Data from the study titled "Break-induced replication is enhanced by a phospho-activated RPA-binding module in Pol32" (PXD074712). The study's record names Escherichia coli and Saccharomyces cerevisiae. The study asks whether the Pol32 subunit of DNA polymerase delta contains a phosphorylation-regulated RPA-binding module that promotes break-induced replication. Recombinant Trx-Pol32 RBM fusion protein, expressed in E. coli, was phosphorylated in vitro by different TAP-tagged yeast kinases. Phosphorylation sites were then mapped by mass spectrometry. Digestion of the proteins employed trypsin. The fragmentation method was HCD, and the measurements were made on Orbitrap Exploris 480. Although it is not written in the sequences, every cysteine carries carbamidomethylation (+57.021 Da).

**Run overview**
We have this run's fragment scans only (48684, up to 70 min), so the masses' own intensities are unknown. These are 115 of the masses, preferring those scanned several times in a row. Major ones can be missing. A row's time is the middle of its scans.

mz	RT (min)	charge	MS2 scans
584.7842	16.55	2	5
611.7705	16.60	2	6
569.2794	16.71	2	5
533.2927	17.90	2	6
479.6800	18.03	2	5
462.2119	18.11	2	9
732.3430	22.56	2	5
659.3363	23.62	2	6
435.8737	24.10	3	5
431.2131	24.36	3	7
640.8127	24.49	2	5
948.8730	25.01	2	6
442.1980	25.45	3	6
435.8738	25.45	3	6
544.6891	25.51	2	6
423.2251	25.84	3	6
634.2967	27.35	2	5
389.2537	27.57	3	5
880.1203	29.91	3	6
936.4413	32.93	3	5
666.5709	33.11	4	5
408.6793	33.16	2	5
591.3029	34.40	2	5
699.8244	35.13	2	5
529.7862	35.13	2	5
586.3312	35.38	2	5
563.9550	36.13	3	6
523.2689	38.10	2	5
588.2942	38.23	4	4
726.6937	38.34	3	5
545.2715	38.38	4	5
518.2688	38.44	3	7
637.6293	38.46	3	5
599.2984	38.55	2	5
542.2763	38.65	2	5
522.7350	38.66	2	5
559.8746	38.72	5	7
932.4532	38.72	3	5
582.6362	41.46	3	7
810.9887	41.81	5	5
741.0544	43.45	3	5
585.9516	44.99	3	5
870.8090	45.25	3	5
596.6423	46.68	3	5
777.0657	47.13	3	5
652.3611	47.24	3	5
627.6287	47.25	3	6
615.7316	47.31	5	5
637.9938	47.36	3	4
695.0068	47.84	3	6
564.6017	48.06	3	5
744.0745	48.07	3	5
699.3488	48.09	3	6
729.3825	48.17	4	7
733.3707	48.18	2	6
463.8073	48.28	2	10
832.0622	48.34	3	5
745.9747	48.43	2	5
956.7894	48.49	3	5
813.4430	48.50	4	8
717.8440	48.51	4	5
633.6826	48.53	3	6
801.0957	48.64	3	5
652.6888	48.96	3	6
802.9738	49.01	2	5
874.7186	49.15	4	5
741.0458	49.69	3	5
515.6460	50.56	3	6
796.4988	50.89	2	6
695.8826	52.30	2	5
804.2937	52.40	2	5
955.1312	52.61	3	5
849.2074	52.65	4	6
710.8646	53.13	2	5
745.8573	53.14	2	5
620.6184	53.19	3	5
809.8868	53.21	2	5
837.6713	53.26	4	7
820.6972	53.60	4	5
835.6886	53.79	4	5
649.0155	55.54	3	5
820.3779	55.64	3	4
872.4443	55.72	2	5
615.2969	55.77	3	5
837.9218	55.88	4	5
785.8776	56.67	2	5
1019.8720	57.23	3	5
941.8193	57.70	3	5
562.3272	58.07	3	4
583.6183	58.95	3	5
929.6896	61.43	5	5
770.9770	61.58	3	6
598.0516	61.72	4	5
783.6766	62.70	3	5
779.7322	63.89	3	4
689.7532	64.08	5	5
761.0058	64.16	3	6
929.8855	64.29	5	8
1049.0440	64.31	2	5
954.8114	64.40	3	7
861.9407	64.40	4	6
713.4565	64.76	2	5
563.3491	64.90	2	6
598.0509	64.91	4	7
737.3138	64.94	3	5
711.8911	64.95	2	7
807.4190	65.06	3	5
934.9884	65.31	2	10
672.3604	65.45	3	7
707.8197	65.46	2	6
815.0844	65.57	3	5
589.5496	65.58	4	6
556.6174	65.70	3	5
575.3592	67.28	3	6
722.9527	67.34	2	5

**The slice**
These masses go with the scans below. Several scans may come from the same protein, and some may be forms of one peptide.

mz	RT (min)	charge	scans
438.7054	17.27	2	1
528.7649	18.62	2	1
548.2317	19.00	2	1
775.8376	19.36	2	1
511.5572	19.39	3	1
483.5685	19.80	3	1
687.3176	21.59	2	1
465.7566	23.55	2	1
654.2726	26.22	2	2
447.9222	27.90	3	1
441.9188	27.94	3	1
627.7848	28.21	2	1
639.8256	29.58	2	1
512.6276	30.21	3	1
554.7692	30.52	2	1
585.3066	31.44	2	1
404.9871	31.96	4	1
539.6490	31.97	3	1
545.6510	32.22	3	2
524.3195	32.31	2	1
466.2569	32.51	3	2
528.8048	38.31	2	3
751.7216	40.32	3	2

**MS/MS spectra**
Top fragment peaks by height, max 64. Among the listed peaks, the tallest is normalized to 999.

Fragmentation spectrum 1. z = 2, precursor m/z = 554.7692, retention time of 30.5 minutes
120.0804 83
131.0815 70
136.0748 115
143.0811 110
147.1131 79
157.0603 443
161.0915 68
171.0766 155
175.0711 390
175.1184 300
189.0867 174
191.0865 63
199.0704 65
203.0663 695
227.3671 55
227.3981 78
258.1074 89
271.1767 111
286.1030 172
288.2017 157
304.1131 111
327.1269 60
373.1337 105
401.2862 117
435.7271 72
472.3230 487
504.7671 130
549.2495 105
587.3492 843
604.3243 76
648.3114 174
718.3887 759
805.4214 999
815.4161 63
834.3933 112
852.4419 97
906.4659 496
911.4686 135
Peak identities: 175.1184 is y1+ +R, 288.2017 is y2+ +I, 401.2862 is y3+ +I, 472.3230 is y4+ +A, 587.3492 is y5+ +D, 718.3887 is y6+ +M, 805.4214 is y7+ +S, 906.4659 is y8+ +T, 203.0663 is b2+ +SD, 304.1131 is b3+ +T, 271.1767 is y2-NH3+, 286.1030 is b3-H2O+, 373.1337 is b4-H2O+, 175.0711 is a2+, 161.0915 is int. TS-CO, 171.0766 is int. TS-H2O, 189.0867 is int. TS
First choice: SDTSMDAIIR
Assignment confidence: 0.99

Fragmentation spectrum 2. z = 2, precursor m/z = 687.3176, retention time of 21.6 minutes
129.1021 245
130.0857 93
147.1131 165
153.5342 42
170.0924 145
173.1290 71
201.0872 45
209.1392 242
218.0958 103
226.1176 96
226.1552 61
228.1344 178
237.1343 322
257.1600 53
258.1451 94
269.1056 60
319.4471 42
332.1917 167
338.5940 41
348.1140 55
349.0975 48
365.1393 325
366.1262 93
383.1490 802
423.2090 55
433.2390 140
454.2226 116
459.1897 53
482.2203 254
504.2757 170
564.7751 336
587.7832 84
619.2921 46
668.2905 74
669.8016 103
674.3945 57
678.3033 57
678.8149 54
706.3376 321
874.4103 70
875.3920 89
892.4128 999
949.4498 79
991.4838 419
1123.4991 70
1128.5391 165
Peak identities: 147.1131 is y1+ +K, 332.1917 is y3+ +GQ, 433.2390 is y4+ +T, 504.2757 is y5+ +A, 706.3376 is y7+ +SD, 892.4128 is y8+ +W, 991.4838 is y9+ +V, 1128.5391 is y10+ +H, 564.7751 is y10++, 383.1490 is b3+ +NMH, 482.2203 is b4+ +V, 668.2905 is b5+ +W, 129.1021 is y1-H2O+, 130.0857 is y1-NH3+, 257.1600 is y2-H2O+, 258.1451 is y2-NH3+, 874.4103 is y8-H2O+, 875.3920 is y8-NH3+, 365.1393 is b3-H2O+, 366.1262 is b3-NH3+, 218.0958 is a2+, 454.2226 is a4+, 678.3033 is p-H2O++, 209.1392 is int. HV-CO, 237.1343 is int. HV, 269.1056 is int. MH
First choice: NMHVWSDATGQK
Assignment confidence: 0.99

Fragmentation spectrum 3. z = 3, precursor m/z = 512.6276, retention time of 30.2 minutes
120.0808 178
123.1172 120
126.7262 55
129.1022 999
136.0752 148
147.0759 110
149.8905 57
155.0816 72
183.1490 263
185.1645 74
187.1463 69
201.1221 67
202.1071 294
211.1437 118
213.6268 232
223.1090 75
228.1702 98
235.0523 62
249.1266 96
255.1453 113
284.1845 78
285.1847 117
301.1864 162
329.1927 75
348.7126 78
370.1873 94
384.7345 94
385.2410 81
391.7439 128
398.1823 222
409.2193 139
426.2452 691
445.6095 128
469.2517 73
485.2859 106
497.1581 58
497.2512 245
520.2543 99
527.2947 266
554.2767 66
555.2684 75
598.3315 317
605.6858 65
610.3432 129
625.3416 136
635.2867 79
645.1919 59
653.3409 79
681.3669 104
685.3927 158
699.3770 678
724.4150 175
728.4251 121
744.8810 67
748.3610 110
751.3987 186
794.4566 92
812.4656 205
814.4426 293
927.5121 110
Peak identities: 329.1927 is y3+ +GPR, 426.2452 is y4+ +P, 213.6268 is y4++, 527.2947 is y5+ +T, 598.3315 is y6+ +A, 699.3770 is y7+ +T, 812.4656 is y8+ +I, 228.1702 is b2+ +VK, 625.3416 is b6+, 724.4150 is b7+ +V, 255.1453 is y2-NH3+, 409.2193 is y4-NH3+, 681.3669 is y7-H2O+, 794.4566 is y8-H2O+, 211.1437 is b2-NH3+, 398.1823 is int. PGGW, 497.2512 is int. PGGWV
First choice: VKPGGWVITATPGPR
Assignment confidence: 0.99

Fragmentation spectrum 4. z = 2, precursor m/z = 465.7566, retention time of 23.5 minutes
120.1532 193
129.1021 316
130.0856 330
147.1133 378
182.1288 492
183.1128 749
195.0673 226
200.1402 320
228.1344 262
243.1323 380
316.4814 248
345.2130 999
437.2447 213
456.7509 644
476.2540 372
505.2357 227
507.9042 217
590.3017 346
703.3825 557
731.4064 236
Peak identities: 147.1133 is y1+ +K, 345.2130 is y3+ +PT, 476.2540 is y4+ +M, 590.3017 is y5+ +N, 703.3825 is y6+ +L, 228.1344 is b2+ +QV, 129.1021 is y1-H2O+, 130.0856 is y1-NH3+, 200.1402 is a2+, 456.7509 is p-H2O++
First choice: QVLNMPTK
Assignment confidence: 0.99

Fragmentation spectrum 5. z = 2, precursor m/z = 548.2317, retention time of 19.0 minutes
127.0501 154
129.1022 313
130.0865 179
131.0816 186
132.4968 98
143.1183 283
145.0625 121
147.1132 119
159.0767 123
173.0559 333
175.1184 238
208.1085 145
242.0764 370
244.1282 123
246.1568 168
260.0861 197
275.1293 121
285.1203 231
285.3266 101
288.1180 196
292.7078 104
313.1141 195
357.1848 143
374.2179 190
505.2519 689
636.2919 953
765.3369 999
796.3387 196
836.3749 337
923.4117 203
Peak identities: 175.1184 is y1+ +R, 246.1568 is y2+ +A, 374.2179 is y3+ +Q, 505.2519 is y4+ +M, 636.2919 is y5+ +M, 765.3369 is y6+ +E, 836.3749 is y7+ +A, 923.4117 is y8+ +S, 173.0559 is b2+ +GD, 260.0861 is b3+ +S, 357.1848 is y3-NH3+, 242.0764 is b3-H2O+, 313.1141 is b4-H2O+, 145.0625 is a2+, 131.0816 is int. SA-CO, 159.0767 is int. SA, 288.1180 is int. SAE
First choice: GDSAEMMQAR
Assignment confidence: 0.99

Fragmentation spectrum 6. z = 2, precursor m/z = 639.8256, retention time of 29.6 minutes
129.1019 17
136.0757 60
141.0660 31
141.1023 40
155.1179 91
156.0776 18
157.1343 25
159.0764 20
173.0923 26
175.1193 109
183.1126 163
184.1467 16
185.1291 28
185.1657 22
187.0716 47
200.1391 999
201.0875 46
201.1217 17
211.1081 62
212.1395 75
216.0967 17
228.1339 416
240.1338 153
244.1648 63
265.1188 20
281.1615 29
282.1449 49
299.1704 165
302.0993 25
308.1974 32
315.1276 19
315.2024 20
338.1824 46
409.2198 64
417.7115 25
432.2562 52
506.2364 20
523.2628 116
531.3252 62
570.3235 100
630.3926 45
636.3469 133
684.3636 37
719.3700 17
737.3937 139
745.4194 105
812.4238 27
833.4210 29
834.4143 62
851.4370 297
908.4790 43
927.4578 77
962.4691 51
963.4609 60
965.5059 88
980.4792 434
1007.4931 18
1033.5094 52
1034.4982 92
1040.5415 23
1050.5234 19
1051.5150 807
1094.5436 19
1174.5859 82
Peak identities: 175.1193 is y1+ +R, 338.1824 is y2+ +Y, 409.2198 is y3+ +A, 523.2628 is y4+ +N, 636.3469 is y5+ +L, 737.3937 is y6+ +T, 851.4370 is y7+ +N, 980.4792 is y8+ +E, 1051.5150 is y9+ +A, 228.1339 is b2+ +NL, 299.1704 is b3+ +A, 506.2364 is y4-NH3+, 833.4210 is y7-H2O+, 834.4143 is y7-NH3+, 417.7115 is y7-NH3++, 962.4691 is y8-H2O+, 963.4609 is y8-NH3+, 1033.5094 is y9-H2O+, 1034.4982 is y9-NH3+, 211.1081 is b2-NH3+, 281.1615 is b3-H2O+, 282.1449 is b3-NH3+, 200.1391 is a2+, 157.1343 is int. LA-CO, 173.0923 is int. AE-CO, 185.1291 is int. LA, 201.0875 is int. AE, 216.0967 is int. NT, 315.1276 is int. AEN, 136.0757 is immonium Y
First choice: NLAENTLNAYR
Assignment confidence: 0.99
Further peaks fit a co-eluting peptide: ADEGYDVVGTVR, charge 2, m/z 640.81; its peaks: 187.0716 is b2+, 432.2562 is y4+, 531.3252 is y5+, 630.3926 is y6+, 745.4194 is y7+, 908.4790 is y8+, 965.5059 is y9+, 1094.5436 is y10+

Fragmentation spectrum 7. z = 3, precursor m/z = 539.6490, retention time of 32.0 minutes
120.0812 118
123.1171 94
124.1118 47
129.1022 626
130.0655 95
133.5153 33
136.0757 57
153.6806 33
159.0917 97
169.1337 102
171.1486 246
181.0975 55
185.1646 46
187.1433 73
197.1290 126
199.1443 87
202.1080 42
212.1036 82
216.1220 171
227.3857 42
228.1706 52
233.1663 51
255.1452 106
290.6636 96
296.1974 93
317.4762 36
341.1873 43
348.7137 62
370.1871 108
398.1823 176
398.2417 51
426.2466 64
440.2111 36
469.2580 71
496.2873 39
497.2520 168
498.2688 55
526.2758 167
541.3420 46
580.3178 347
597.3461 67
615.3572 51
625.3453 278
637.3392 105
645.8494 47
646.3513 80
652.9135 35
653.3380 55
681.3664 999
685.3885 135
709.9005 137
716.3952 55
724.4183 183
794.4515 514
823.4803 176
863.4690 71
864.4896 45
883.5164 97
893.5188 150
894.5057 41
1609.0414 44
Peak identities: 426.2466 is y4+, 255.1452 is y5++ +T[Dehydrated], 580.3178 is y6+ +A, 290.6636 is y6++, 681.3664 is y7+ +T, 341.1873 is y7++, 794.4515 is y8+ +I, 893.5188 is y9+ +V, 645.8494 is y13++, 709.9005 is y14++ +K, 199.1443 is b2+ +VV, 724.4183 is b7+, 823.4803 is b8+ +V, 637.3392 is y13-NH3++, 171.1486 is a2+, 181.0975 is int. T[Dehydrated]P, 212.1036 is int. PGG, 228.1706 is int. VK, 398.1823 is int. PGGW, 497.2520 is int. PGGWV, 159.0917 is immonium W
First choice: VVKPGGWVITAT[Dehydrated]PGPR
Assignment confidence: 0.85

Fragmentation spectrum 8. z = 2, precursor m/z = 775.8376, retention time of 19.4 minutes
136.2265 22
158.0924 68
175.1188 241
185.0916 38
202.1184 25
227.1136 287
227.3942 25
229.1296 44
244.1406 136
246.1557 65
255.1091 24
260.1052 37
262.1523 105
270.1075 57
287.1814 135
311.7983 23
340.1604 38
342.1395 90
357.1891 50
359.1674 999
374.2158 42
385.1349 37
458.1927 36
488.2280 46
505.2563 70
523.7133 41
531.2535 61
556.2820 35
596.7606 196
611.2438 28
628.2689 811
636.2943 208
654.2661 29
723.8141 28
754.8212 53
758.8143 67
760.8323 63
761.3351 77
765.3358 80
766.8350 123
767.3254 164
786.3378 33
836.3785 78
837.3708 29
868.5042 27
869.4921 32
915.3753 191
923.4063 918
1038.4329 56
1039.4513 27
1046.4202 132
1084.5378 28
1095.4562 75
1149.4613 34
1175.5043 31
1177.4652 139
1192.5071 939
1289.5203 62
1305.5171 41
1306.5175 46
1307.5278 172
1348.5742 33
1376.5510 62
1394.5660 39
Against scan 5, the neutral mass is about 455.21 Da heavier. Shared peaks include that scan's y1+, y2+, y3+, y4+, y5+, y6+, y7+ and y8+. Moved by the same mass: that scan's b2+ to 628.2689 (b6+ here).
Peak identities: 175.1188 is y1+ +R, 246.1557 is y2+ +A, 374.2158 is y3+ +Q, 505.2563 is y4+ +M, 636.2943 is y5+ +M, 765.3358 is y6+ +E, 836.3785 is y7+ +A, 923.4063 is y8+ +S, 1038.4329 is y9+ +D, 1095.4562 is y10+ +G, 1192.5071 is y11+ +P, 596.7606 is y11++, 1307.5278 is y12+ +D, 654.2661 is y12++, 244.1406 is b2+ +SR, 359.1674 is b3+ +D, 628.2689 is b6+ +PGD, 786.3378 is b8+ +SA, 915.3753 is b9+ +E, 458.1927 is b9++, 1046.4202 is b10+ +M, 523.7133 is b10++, 1177.4652 is b11+ +M, 1305.5171 is b12+ +Q, 1376.5510 is b13+ +A, 158.0924 is y1-NH3+, 229.1296 is y2-NH3+, 357.1891 is y3-NH3+, 488.2280 is y4-NH3+, 1289.5203 is y12-H2O+, 723.8141 is y13-NH3++, 227.1136 is b2-NH3+, 342.1395 is b3-NH3+, 611.2438 is b6-NH3+, 1149.4613 is a11+, 766.8350 is p-H2O++, 767.3254 is p-NH3++, 260.1052 is int. MQ, 270.1075 is int. DPG, 385.1349 is int. DPGD, 1306.5175 is b12+ isotope
First choice: SRDPGDSAEMMQAR
Assignment confidence: 0.99

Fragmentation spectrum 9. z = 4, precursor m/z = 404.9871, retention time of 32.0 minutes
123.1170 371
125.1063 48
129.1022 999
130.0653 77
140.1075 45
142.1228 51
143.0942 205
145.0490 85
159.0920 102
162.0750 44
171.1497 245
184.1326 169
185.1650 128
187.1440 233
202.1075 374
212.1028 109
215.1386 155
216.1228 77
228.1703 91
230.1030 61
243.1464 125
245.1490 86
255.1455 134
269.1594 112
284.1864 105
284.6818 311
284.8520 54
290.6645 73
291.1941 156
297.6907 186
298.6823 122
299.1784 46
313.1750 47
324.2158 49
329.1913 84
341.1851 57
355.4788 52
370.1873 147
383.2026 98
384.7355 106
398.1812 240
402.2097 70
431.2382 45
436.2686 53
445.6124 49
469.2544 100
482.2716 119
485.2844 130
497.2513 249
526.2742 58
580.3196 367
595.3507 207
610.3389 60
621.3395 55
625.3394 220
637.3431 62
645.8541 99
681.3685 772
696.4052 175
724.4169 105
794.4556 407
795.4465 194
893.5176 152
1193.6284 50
Same neutral mass as scan 7, in a different charge state and at about the same time. Shared peaks include scan 7's y5++, y6+, y6++, y7+, y7++, y8+, y9+ and y13++.
Peak identities: 329.1913 is y3+ +GPR, 255.1455 is y5++ +T[Dehydrated]P, 580.3196 is y6+ +A, 290.6645 is y6++, 681.3685 is y7+ +T, 341.1851 is y7++, 794.4556 is y8+ +I, 893.5176 is y9+ +V, 1193.6284 is y12+ +GGW, 645.8541 is y13++ +P, 724.4169 is b7+, 637.3431 is y13-NH3++, 171.1497 is a2+, 212.1028 is int. PGG, 398.1812 is int. PGGW, 497.2513 is int. PGGWV, 610.3389 is int. PGGWVI, 159.0920 is immonium W
First choice: VVKPGGWVITAT[Dehydrated]PGPR
Assignment confidence: 0.85

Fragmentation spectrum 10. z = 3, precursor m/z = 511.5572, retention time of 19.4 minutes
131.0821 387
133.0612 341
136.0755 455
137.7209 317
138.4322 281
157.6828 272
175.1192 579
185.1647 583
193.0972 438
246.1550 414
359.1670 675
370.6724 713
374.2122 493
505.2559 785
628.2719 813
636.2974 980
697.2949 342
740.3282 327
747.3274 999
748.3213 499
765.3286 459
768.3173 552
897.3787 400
Against scan 8, this peptide measures about 18.01 Da lighter. The peaks in common include scan 8's b3+, b6+, y1+, y2+, y3+, y4+, y5+ and y6+. Shifted by that mass: that scan's b8+ to 768.3173, b9+ to 897.3787.
Peak identities: 175.1192 is y1+ +R, 246.1550 is y2+ +A, 374.2122 is y3+ +Q, 505.2559 is y4+ +M, 636.2974 is y5+ +M, 765.3286 is y6+ +E, 359.1670 is b3+ +SRD, 628.2719 is b6+ +PGD, 697.2949 is b7+ +S[Dehydrated], 768.3173 is b8+ +A, 897.3787 is b9+ +E, 747.3274 is y6-H2O+, 748.3213 is y6-NH3+, 740.3282 is a8+
First choice: SRDPGDS[Dehydrated]AEMMQAR
Assignment confidence: 0.75
Alternatives: SRDPGDSAE[Dehydrated]MMQAR (0.10)
Too few site-determining ions to place the modification firmly.

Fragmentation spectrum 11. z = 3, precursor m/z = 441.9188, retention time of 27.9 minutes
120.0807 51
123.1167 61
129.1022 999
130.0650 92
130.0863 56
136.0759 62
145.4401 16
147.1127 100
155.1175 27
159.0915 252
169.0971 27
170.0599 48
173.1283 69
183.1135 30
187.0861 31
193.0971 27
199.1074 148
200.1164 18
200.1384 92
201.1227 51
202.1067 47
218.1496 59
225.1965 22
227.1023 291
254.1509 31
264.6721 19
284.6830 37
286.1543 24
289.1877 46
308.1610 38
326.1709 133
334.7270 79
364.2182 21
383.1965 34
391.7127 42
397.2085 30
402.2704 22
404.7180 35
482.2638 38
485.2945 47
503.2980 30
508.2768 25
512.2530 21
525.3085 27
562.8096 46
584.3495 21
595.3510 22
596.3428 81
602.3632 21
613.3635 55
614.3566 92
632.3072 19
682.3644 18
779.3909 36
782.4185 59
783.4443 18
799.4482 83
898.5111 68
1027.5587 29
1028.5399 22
Peak identities: 147.1127 is y1+ +K, 218.1496 is y2+ +A, 289.1877 is y3+ +A, 402.2704 is y4+ +L, 613.3635 is y6+ +QT[Dehydrated], 799.4482 is y7+ +W, 898.5111 is y8+ +V, 1027.5587 is y9+ +E, 562.8096 is y10++ +P, 200.1384 is b2+ +AK, 525.3085 is b5+ +PEV, 129.1022 is y1-H2O+, 130.0863 is y1-NH3+, 201.1227 is y2-NH3+, 595.3510 is y6-H2O+, 596.3428 is y6-NH3+, 782.4185 is y7-NH3+, 391.7127 is y7-NH3++, 183.1135 is b2-NH3+, 508.2768 is b5-NH3+, 254.1509 is b5-H2O++, 308.1610 is int. PEV-H2O, 326.1709 is int. PEV, 512.2530 is int. PEVW, 159.0915 is immonium W
First choice: AKPEVWQT[Dehydrated]LAAK
Assignment confidence: 0.90

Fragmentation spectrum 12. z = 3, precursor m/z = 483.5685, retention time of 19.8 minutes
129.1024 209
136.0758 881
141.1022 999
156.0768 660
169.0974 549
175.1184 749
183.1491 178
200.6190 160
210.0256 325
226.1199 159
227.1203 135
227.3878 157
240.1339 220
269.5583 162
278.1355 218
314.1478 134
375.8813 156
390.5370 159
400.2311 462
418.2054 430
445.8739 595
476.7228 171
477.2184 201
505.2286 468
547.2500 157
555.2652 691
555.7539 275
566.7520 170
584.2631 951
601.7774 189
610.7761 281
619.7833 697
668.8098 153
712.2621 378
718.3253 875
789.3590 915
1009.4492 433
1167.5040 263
Peak identities: 175.1184 is y1+ +R, 418.2054 is y3+ +QD, 555.2652 is y4+ +H, 278.1355 is y4++, 718.3253 is y5+ +Y, 789.3590 is y6+ +A, 476.7228 is y7++ +Y, 1009.4492 is y8+ +G, 505.2286 is y8++, 555.7539 is y9++ +T, 1167.5040 is y10+ +G, 584.2631 is y10++, 619.7833 is y11++ +A, 445.8739 is y12+++ +P, 610.7761 is y11-H2O++, 183.1491 is a2+, 141.1022 is int. PA-CO, 169.0974 is int. PA, 226.1199 is int. PAG, 547.2500 is int. PAGTGY, 136.0758 is immonium Y
First choice: IPAGTGYAYHQDR
Assignment confidence: 0.99

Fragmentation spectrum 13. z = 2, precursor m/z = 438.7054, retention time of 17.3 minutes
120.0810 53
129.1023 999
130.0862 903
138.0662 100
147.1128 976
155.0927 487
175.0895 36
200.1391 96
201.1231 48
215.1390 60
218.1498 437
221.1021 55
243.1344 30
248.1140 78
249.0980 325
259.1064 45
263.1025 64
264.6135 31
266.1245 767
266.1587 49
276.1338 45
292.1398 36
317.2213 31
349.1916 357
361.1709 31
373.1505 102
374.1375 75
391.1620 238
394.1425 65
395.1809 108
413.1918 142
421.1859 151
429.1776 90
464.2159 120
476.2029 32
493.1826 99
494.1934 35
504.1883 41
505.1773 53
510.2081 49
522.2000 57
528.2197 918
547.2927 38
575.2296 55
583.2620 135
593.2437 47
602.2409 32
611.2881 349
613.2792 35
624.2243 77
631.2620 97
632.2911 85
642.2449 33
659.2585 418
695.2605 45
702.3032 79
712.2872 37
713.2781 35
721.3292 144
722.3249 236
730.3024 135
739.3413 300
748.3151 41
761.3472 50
Peak identities: 147.1128 is y1+ +K, 218.1498 is y2+ +A, 349.1916 is y3+ +M, 464.2159 is y4+ +D, 611.2881 is y5+ +F, 739.3413 is y6+ +Q, 266.1245 is b2+ +HQ, 413.1918 is b3+ +F, 528.2197 is b4+ +D, 264.6135 is b4++, 659.2585 is b5+ +M, 730.3024 is b6+ +A, 129.1023 is y1-H2O+, 130.0862 is y1-NH3+, 200.1391 is y2-H2O+, 201.1231 is y2-NH3+, 721.3292 is y6-H2O+, 722.3249 is y6-NH3+, 361.1709 is y6-H2O++, 248.1140 is b2-H2O+, 249.0980 is b2-NH3+, 395.1809 is b3-H2O+, 510.2081 is b4-H2O+, 712.2872 is b6-H2O+, 713.2781 is b6-NH3+, 631.2620 is a5+, 702.3032 is a6+, 263.1025 is int. FD, 276.1338 is int. QF, 391.1620 is int. QFD, 394.1425 is int. FDM, 522.2000 is int. QFDM, 120.0810 is immonium F
First choice: HQFDMAK
Assignment confidence: 0.99

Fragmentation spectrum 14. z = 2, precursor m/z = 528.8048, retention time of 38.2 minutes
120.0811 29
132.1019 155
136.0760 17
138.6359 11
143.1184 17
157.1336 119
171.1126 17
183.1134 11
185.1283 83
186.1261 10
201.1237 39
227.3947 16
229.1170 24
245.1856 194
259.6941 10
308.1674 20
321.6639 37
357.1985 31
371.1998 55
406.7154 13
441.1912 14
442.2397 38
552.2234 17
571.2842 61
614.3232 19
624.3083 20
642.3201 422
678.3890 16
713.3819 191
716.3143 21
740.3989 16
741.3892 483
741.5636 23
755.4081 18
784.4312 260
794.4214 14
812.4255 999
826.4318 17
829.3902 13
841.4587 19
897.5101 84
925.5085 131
Peak identities: 132.1019 is y1+ +L, 245.1856 is y2+ +L, 442.2397 is b4+, 571.2842 is b5+ +E, 642.3201 is b6+ +A, 321.6639 is b6++, 741.3892 is b7+ +V, 371.1998 is b7++, 812.4255 is b8+ +A, 406.7154 is b8++, 925.5085 is b9+ +L, 624.3083 is b6-H2O+, 794.4214 is b8-H2O+, 614.3232 is a6+, 784.4312 is a8+, 897.5101 is a9+, 143.1184 is int. AV-CO, 157.1336 is int. AL-CO, 171.1126 is int. AV, 185.1283 is int. AL
First choice: LRGDEAVALL
Assignment confidence: 0.99

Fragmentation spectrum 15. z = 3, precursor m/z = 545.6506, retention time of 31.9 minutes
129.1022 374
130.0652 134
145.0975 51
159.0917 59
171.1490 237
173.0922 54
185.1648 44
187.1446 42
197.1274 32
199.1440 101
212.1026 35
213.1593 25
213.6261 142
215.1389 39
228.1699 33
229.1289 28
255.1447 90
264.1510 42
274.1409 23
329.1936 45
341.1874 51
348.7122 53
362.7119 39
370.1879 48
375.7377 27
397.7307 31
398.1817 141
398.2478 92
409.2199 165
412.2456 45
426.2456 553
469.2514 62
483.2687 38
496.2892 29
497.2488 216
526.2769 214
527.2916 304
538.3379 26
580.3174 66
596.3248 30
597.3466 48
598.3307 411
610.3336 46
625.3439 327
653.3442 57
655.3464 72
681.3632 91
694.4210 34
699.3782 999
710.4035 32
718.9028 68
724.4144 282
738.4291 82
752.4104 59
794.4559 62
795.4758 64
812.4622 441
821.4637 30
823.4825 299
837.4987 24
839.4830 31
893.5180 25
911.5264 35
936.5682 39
Compared with scan 7, this peptide measures about 18.00 Da heavier. The peaks in common include that scan's b2+, b7+, b8+ and y4+. Shifted by that mass, divided by the ion's charge: scan 7's y5++ to 264.1510, y6+ to 598.3307, y7+ to 699.3782, y8+ to 812.4622, y9+ to 911.5264.
Peak identities: 329.1936 is y3+ +GPR, 426.2456 is y4+ +P, 213.6261 is y4++, 527.2916 is y5+ +T, 264.1510 is y5++, 598.3307 is y6+ +A, 699.3782 is y7+ +T, 812.4622 is y8+ +I, 911.5264 is y9+ +V, 718.9028 is y14++, 199.1440 is b2+ +VV, 538.3379 is b6+, 724.4144 is b7+ +W, 362.7119 is b7++, 823.4825 is b8+ +V, 412.2456 is b8++, 936.5682 is b9+ +I, 255.1447 is y2-NH3+, 409.2199 is y4-NH3+, 580.3174 is y6-H2O+, 681.3632 is y7-H2O+, 341.1874 is y7-H2O++, 794.4559 is y8-H2O+, 397.7307 is y8-H2O++, 893.5180 is y9-H2O+, 171.1490 is a2+, 145.0975 is int. TA-CO, 173.0922 is int. TA, 185.1648 is int. VI-CO, 187.1446 is int. IT-CO, 197.1274 is int. IT-H2O, 212.1026 is int. PGG, 213.1593 is int. VI, 215.1389 is int. IT, 228.1699 is int. VK, 274.1409 is int. TAT, 398.1817 is int. PGGW, 497.2488 is int. PGGWV, 610.3336 is int. PGGWVI, 159.0917 is immonium W
First choice: VVKPGGWVITATPGPR
Assignment confidence: 0.99

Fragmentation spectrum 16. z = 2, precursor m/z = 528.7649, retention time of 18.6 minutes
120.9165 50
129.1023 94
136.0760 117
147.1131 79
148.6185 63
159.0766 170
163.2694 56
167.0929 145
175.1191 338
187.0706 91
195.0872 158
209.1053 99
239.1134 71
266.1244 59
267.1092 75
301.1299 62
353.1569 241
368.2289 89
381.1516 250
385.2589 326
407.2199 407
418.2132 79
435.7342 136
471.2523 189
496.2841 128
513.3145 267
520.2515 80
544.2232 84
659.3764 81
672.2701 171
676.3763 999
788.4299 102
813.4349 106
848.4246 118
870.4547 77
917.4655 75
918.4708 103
Peak identities: 175.1191 is y1+ +R, 385.2589 is y3+ +PL, 513.3145 is y4+ +Q, 676.3763 is y5+ +Y, 813.4349 is y6+ +H, 407.2199 is y6++, 870.4547 is y7+ +G, 435.7342 is y7++, 471.2523 is y8++ +A, 187.0706 is b2+ +DA, 381.1516 is b4+ +GH, 544.2232 is b5+ +Y, 672.2701 is b6+ +Q, 368.2289 is y3-NH3+, 496.2841 is y4-NH3+, 159.0766 is a2+, 353.1569 is a4+, 520.2515 is p-NH3++, 167.0929 is int. GH-CO, 195.0872 is int. GH, 266.1244 is int. AGH, 301.1299 is int. HY, 136.0760 is immonium Y
First choice: DAGHYQPLR
Assignment confidence: 0.99

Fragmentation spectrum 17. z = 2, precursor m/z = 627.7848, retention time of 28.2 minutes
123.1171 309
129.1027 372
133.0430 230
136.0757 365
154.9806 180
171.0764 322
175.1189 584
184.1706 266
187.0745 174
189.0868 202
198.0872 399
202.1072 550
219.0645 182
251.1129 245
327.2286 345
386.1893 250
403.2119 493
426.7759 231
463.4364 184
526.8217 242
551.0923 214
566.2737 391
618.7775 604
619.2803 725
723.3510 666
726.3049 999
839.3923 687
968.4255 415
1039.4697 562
Peak identities: 175.1189 is y1+ +R, 403.2119 is y3+ +PM, 566.2737 is y4+ +Y, 726.3049 is y5+ +C, 839.3923 is y6+ +L, 968.4255 is y7+ +E, 1039.4697 is y8+ +A, 386.1893 is y3-NH3+, 198.0872 is b2-H2O+, 618.7775 is p-H2O++, 133.0430 is immonium C(cam), 136.0757 is immonium Y, 619.2803 is p-H2O++ isotope
First choice: QSAELCYPMR
Assignment confidence: 0.99

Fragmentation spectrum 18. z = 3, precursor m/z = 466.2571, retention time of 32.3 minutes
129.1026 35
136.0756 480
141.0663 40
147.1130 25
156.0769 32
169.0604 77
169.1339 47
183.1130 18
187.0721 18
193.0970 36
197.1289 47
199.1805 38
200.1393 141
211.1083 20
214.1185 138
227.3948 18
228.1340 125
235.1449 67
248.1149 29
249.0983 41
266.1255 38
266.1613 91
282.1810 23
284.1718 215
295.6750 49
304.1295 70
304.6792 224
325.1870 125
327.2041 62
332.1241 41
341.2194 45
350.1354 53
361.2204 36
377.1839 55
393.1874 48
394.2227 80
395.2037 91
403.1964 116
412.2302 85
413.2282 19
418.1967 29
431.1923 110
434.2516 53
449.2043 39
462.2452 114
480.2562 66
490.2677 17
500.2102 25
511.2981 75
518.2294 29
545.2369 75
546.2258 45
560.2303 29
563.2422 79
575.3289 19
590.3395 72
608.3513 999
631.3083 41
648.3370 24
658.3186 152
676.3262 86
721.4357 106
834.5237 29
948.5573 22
Peak identities: 147.1130 is y1+ +K, 284.1718 is y2+ +H, 412.2302 is y3+ +Q, 511.2981 is y4+ +V, 608.3513 is y5+ +P, 304.6792 is y5++, 721.4357 is y6+ +L, 361.2204 is y6++, 834.5237 is y7+ +L, 948.5573 is y8+ +N, 187.0721 is b2+ +EG, 350.1354 is b3+ +Y, 449.2043 is b4+ +V, 563.2422 is b5+ +N, 676.3262 is b6+ +L, 129.1026 is y1-H2O+, 266.1613 is y2-H2O+, 394.2227 is y3-H2O+, 395.2037 is y3-NH3+, 169.0604 is b2-H2O+, 332.1241 is b3-H2O+, 431.1923 is b4-H2O+, 545.2369 is b5-H2O+, 546.2258 is b5-NH3+, 658.3186 is b6-H2O+, 648.3370 is a6+, 169.1339 is int. PV-CO, 197.1289 is int. PV, 200.1393 is int. NL-CO, 214.1185 is int. VN, 228.1340 is int. NL, 266.1255 is int. QH, 325.1870 is int. PVQ, 327.2041 is int. VNL, 341.2194 is int. NLL, 377.1839 is int. YVN, 462.2452 is int. PVQH, 490.2677 is int. YVNL, 136.0756 is immonium Y
First choice: EGYVNLLPVQHK
Assignment confidence: 0.99

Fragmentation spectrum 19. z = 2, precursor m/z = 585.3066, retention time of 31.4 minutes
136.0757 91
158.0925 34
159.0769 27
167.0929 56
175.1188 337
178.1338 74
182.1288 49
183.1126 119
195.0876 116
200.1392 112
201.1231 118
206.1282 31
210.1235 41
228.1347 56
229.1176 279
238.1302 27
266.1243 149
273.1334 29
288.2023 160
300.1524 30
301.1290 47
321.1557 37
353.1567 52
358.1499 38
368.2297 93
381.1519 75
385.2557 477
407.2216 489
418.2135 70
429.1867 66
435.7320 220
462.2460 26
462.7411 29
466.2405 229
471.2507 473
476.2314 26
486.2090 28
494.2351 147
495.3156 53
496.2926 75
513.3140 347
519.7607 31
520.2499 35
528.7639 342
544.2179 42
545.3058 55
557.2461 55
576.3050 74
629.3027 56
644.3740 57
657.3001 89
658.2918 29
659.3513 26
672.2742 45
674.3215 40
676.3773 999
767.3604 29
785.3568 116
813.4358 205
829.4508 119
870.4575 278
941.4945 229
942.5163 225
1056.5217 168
Relative to scan 16, this peptide measures about 113.08 Da heavier. The peaks in common include scan 16's y3+, y4+, y5+, y6+, y6++, y7+, y7++ and y8++. Moved by the same mass: scan 16's b2+ to 300.1524 (b3+ here), b4+ to 494.2351 (b5+ here), b5+ to 657.3001 (b6+ here), b6+ to 785.3568 (b7+ here).
Peak identities: 175.1188 is y1+ +R, 288.2023 is y2+ +L, 385.2557 is y3+ +P, 513.3140 is y4+ +Q, 676.3773 is y5+ +Y, 813.4358 is y6+ +H, 407.2216 is y6++, 870.4575 is y7+ +G, 435.7320 is y7++, 941.4945 is y8+ +A, 471.2507 is y8++, 1056.5217 is y9+ +D, 528.7639 is y9++, 229.1176 is b2+ +LD, 300.1524 is b3+ +A, 494.2351 is b5+ +GH, 657.3001 is b6+ +Y, 785.3568 is b7+ +Q, 158.0925 is y1-NH3+, 368.2297 is y3-NH3+, 496.2926 is y4-NH3+, 659.3513 is y5-NH3+, 462.7411 is y8-NH3++, 519.7607 is y9-H2O++, 520.2499 is y9-NH3++, 201.1231 is a2+, 466.2405 is a5+, 629.3027 is a6+, 576.3050 is p-H2O++, 167.0929 is int. GH-CO, 195.0876 is int. GH, 266.1243 is int. AGH, 273.1334 is int. HY-CO, 301.1290 is int. HY, 358.1499 is int. GHY, 381.1519 is int. DAGH, 429.1867 is int. HYQ, 486.2090 is int. GHYQ, 136.0757 is immonium Y
First choice: LDAGHYQPLR
Assignment confidence: 0.99

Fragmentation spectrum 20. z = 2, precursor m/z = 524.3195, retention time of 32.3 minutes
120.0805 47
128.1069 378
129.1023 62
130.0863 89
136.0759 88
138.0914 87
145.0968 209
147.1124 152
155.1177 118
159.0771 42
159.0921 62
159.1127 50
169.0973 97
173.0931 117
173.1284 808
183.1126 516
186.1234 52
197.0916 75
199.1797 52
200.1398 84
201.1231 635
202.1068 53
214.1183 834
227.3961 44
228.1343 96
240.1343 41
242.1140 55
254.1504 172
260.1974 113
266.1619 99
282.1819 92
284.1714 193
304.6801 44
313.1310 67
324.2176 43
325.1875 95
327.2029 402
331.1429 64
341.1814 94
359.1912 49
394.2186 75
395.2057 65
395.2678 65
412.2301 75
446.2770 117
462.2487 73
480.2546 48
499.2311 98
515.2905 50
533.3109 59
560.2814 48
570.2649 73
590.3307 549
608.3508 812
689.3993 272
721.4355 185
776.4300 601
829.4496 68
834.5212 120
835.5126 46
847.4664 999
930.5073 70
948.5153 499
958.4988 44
Relative to scan 18, the neutral mass is about 349.13 Da lighter. Shared peaks include that scan's y1+, y2+, y3+, y5+, y5++, y6+ and y7+. Moved by the same mass: scan 18's b5+ to 214.1183 (b2+ here), b6+ to 327.2029 (b3+ here).
Peak identities: 147.1124 is y1+ +K, 284.1714 is y2+ +H, 412.2301 is y3+ +Q, 608.3508 is y5+ +PV, 304.6801 is y5++, 721.4355 is y6+ +L, 834.5212 is y7+ +L, 214.1183 is b2+ +VN, 327.2029 is b3+ +L, 129.1023 is y1-H2O+, 130.0863 is y1-NH3+, 266.1619 is y2-H2O+, 394.2186 is y3-H2O+, 395.2057 is y3-NH3+, 197.0916 is b2-NH3+, 186.1234 is a2+, 325.1875 is int. PVQ, 462.2487 is int. PVQH
First choice: VNLLPVQHK
Assignment confidence: 0.99

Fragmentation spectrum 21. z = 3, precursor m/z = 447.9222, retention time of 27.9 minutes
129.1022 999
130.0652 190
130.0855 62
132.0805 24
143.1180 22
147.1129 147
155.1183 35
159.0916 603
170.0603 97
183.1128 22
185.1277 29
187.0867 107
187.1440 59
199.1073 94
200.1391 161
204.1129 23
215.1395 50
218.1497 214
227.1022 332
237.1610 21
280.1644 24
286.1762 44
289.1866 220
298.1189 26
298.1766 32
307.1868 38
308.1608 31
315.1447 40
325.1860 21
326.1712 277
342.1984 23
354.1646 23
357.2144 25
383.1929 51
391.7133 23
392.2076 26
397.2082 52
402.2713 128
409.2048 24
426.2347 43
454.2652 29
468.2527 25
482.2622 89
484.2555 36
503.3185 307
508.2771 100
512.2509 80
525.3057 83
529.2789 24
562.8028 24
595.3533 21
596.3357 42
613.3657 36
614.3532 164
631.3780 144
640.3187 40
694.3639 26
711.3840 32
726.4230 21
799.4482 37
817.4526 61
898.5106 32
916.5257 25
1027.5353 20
Compared with scan 11, this peptide measures about 18.01 Da heavier. The peaks in common include that scan's b2+, b5+, y1+, y2+, y3+ and y4+. Shifted by that mass: that scan's y6+ to 631.3780, y7+ to 817.4526, y8+ to 916.5257.
Peak identities: 147.1129 is y1+ +K, 218.1497 is y2+ +A, 289.1866 is y3+ +A, 402.2713 is y4+ +L, 503.3185 is y5+ +T, 631.3780 is y6+ +Q, 817.4526 is y7+ +W, 916.5257 is y8+ +V, 200.1391 is b2+ +AK, 426.2347 is b4+ +PE, 525.3057 is b5+ +V, 711.3840 is b6+ +W, 562.8028 is b10++, 129.1022 is y1-H2O+, 130.0855 is y1-NH3+, 613.3657 is y6-H2O+, 614.3532 is y6-NH3+, 307.1868 is y6-H2O++, 799.4482 is y7-H2O+, 898.5106 is y8-H2O+, 183.1128 is b2-NH3+, 280.1644 is b3-NH3+, 409.2048 is b4-NH3+, 508.2771 is b5-NH3+, 185.1277 is int. LA, 187.1440 is int. TL-CO, 199.1073 is int. PE-CO, 215.1395 is int. TL, 227.1022 is int. PE, 286.1762 is int. TLA, 308.1608 is int. PEV-H2O, 315.1447 is int. WQ, 326.1712 is int. PEV, 357.2144 is int. TLAA, 454.2652 is int. KPEV, 512.2509 is int. PEVW, 529.2789 is int. WQTL, 159.0916 is immonium W
First choice: AKPEVWQTLAAK
Assignment confidence: 0.99

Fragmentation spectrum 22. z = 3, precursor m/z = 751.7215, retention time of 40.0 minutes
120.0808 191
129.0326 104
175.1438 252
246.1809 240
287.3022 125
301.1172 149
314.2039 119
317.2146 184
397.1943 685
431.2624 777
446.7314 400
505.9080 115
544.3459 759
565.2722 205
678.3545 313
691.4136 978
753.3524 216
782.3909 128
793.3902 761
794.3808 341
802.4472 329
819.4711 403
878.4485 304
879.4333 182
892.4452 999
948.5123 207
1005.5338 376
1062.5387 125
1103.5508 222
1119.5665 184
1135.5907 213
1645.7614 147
Peak identities: 565.2722 is y4+, 678.3545 is y5+ +I, 793.3902 is y6+ +D, 397.1943 is y6++, 892.4452 is y7+ +V, 446.7314 is y7++, 1005.5338 is y8+ +I, 1062.5387 is y19++, 120.0808 is immonium F
First choice: KSVDSAMDAVDKIVDIFENR with an M+1 precursor
Assignment confidence: 0.90

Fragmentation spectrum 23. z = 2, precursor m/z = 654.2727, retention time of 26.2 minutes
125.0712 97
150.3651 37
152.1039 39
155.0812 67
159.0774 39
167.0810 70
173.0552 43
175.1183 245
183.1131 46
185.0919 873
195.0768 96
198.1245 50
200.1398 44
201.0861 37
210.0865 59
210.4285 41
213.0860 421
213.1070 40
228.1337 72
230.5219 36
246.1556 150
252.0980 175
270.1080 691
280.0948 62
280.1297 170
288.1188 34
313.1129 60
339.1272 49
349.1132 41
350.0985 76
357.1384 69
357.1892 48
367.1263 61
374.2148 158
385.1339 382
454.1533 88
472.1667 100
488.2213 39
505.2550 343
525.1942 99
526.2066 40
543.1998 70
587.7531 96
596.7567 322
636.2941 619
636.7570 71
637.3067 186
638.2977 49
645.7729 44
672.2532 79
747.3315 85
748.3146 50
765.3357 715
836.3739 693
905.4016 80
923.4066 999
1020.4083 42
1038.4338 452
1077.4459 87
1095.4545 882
Against scan 5, the neutral mass is about 212.08 Da heavier. Recurring here: that scan's y1+, y2+, y3+, y4+, y5+, y6+, y7+ and y8+. Shifted by that mass: that scan's b2+ to 385.1339 (b4+ here), b3+ to 472.1667 (b5+ here).
Peak identities: 175.1183 is y1+ +R, 246.1556 is y2+ +A, 374.2148 is y3+ +Q, 505.2550 is y4+ +M, 636.2941 is y5+ +M, 765.3357 is y6+ +E, 836.3739 is y7+ +A, 923.4066 is y8+ +S, 1038.4338 is y9+ +D, 1095.4545 is y10+ +G, 596.7567 is y11++ +P, 213.0860 is b2+ +DP, 270.1080 is b3+ +G, 385.1339 is b4+ +D, 472.1667 is b5+ +S, 543.1998 is b6+ +A, 357.1892 is y3-NH3+, 747.3315 is y6-H2O+, 748.3146 is y6-NH3+, 905.4016 is y8-H2O+, 1077.4459 is y10-H2O+, 587.7531 is y11-H2O++, 195.0768 is b2-H2O+, 252.0980 is b3-H2O+, 367.1263 is b4-H2O+, 454.1533 is b5-H2O+, 525.1942 is b6-H2O+, 185.0919 is a2+, 357.1384 is a4+, 155.0812 is int. PG, 159.0774 is int. SA, 173.0552 is int. GD, 201.0861 is int. AE, 288.1188 is int. SAE
First choice: DPGDSAEMMQAR
Assignment confidence: 0.99

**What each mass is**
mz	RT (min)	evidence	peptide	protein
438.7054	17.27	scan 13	HQFDMAK	rlmA
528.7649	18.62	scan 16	DAGHYQPLR	rlmA
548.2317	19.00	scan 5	GDSAEMMQAR	rlmA
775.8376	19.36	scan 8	SRDPGDSAEMMQAR	rlmA
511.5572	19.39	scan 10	SRDPGDS[Dehydrated]AEMMQAR (site uncertain)	rlmA
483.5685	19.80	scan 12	IPAGTGYAYHQDR	rpoC
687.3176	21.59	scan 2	NMHVWSDATGQK	dcrB
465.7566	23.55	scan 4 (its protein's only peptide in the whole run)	QVLNMPTK	ubiD (rests on one peptide)
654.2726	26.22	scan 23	DPGDSAEMMQAR	rlmA
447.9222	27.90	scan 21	AKPEVWQTLAAK	rlmA
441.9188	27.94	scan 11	AKPEVWQT[Dehydrated]LAAK	rlmA
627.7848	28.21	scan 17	QSAELCYPMR	rlmA
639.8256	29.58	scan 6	NLAENTLNAYR	xerD
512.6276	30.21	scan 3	VKPGGWVITATPGPR	rlmA
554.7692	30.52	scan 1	SDTSMDAIIR	rlmA
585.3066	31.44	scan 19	LDAGHYQPLR	rlmA
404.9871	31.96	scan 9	VVKPGGWVITAT[Dehydrated]PGPR	rlmA
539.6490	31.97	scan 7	VVKPGGWVITAT[Dehydrated]PGPR	rlmA
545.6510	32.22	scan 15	VVKPGGWVITATPGPR	rlmA
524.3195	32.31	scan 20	VNLLPVQHK	rlmA
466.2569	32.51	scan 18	EGYVNLLPVQHK	rlmA
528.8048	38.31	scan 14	LRGDEAVALL	rlmA
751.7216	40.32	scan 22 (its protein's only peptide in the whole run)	KSVDSAMDAVDKIVDIFENR with an M+1 precursor	CAM1 (rests on one peptide)

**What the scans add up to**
- Scans 1, 3, 5, 7, 8, 9, 10, 11, 13, 14, 15, 16, 17, 18, 19, 20, 21 and 23: 14 peptides of 23S rRNA (guanine(745)-N(1))-methyltransferase (rlmA, P36999). These scans cover residues 25-43, 45-58, 62-71, 145-154, 167-182, 212-231 and 240-251 of its 269 residues.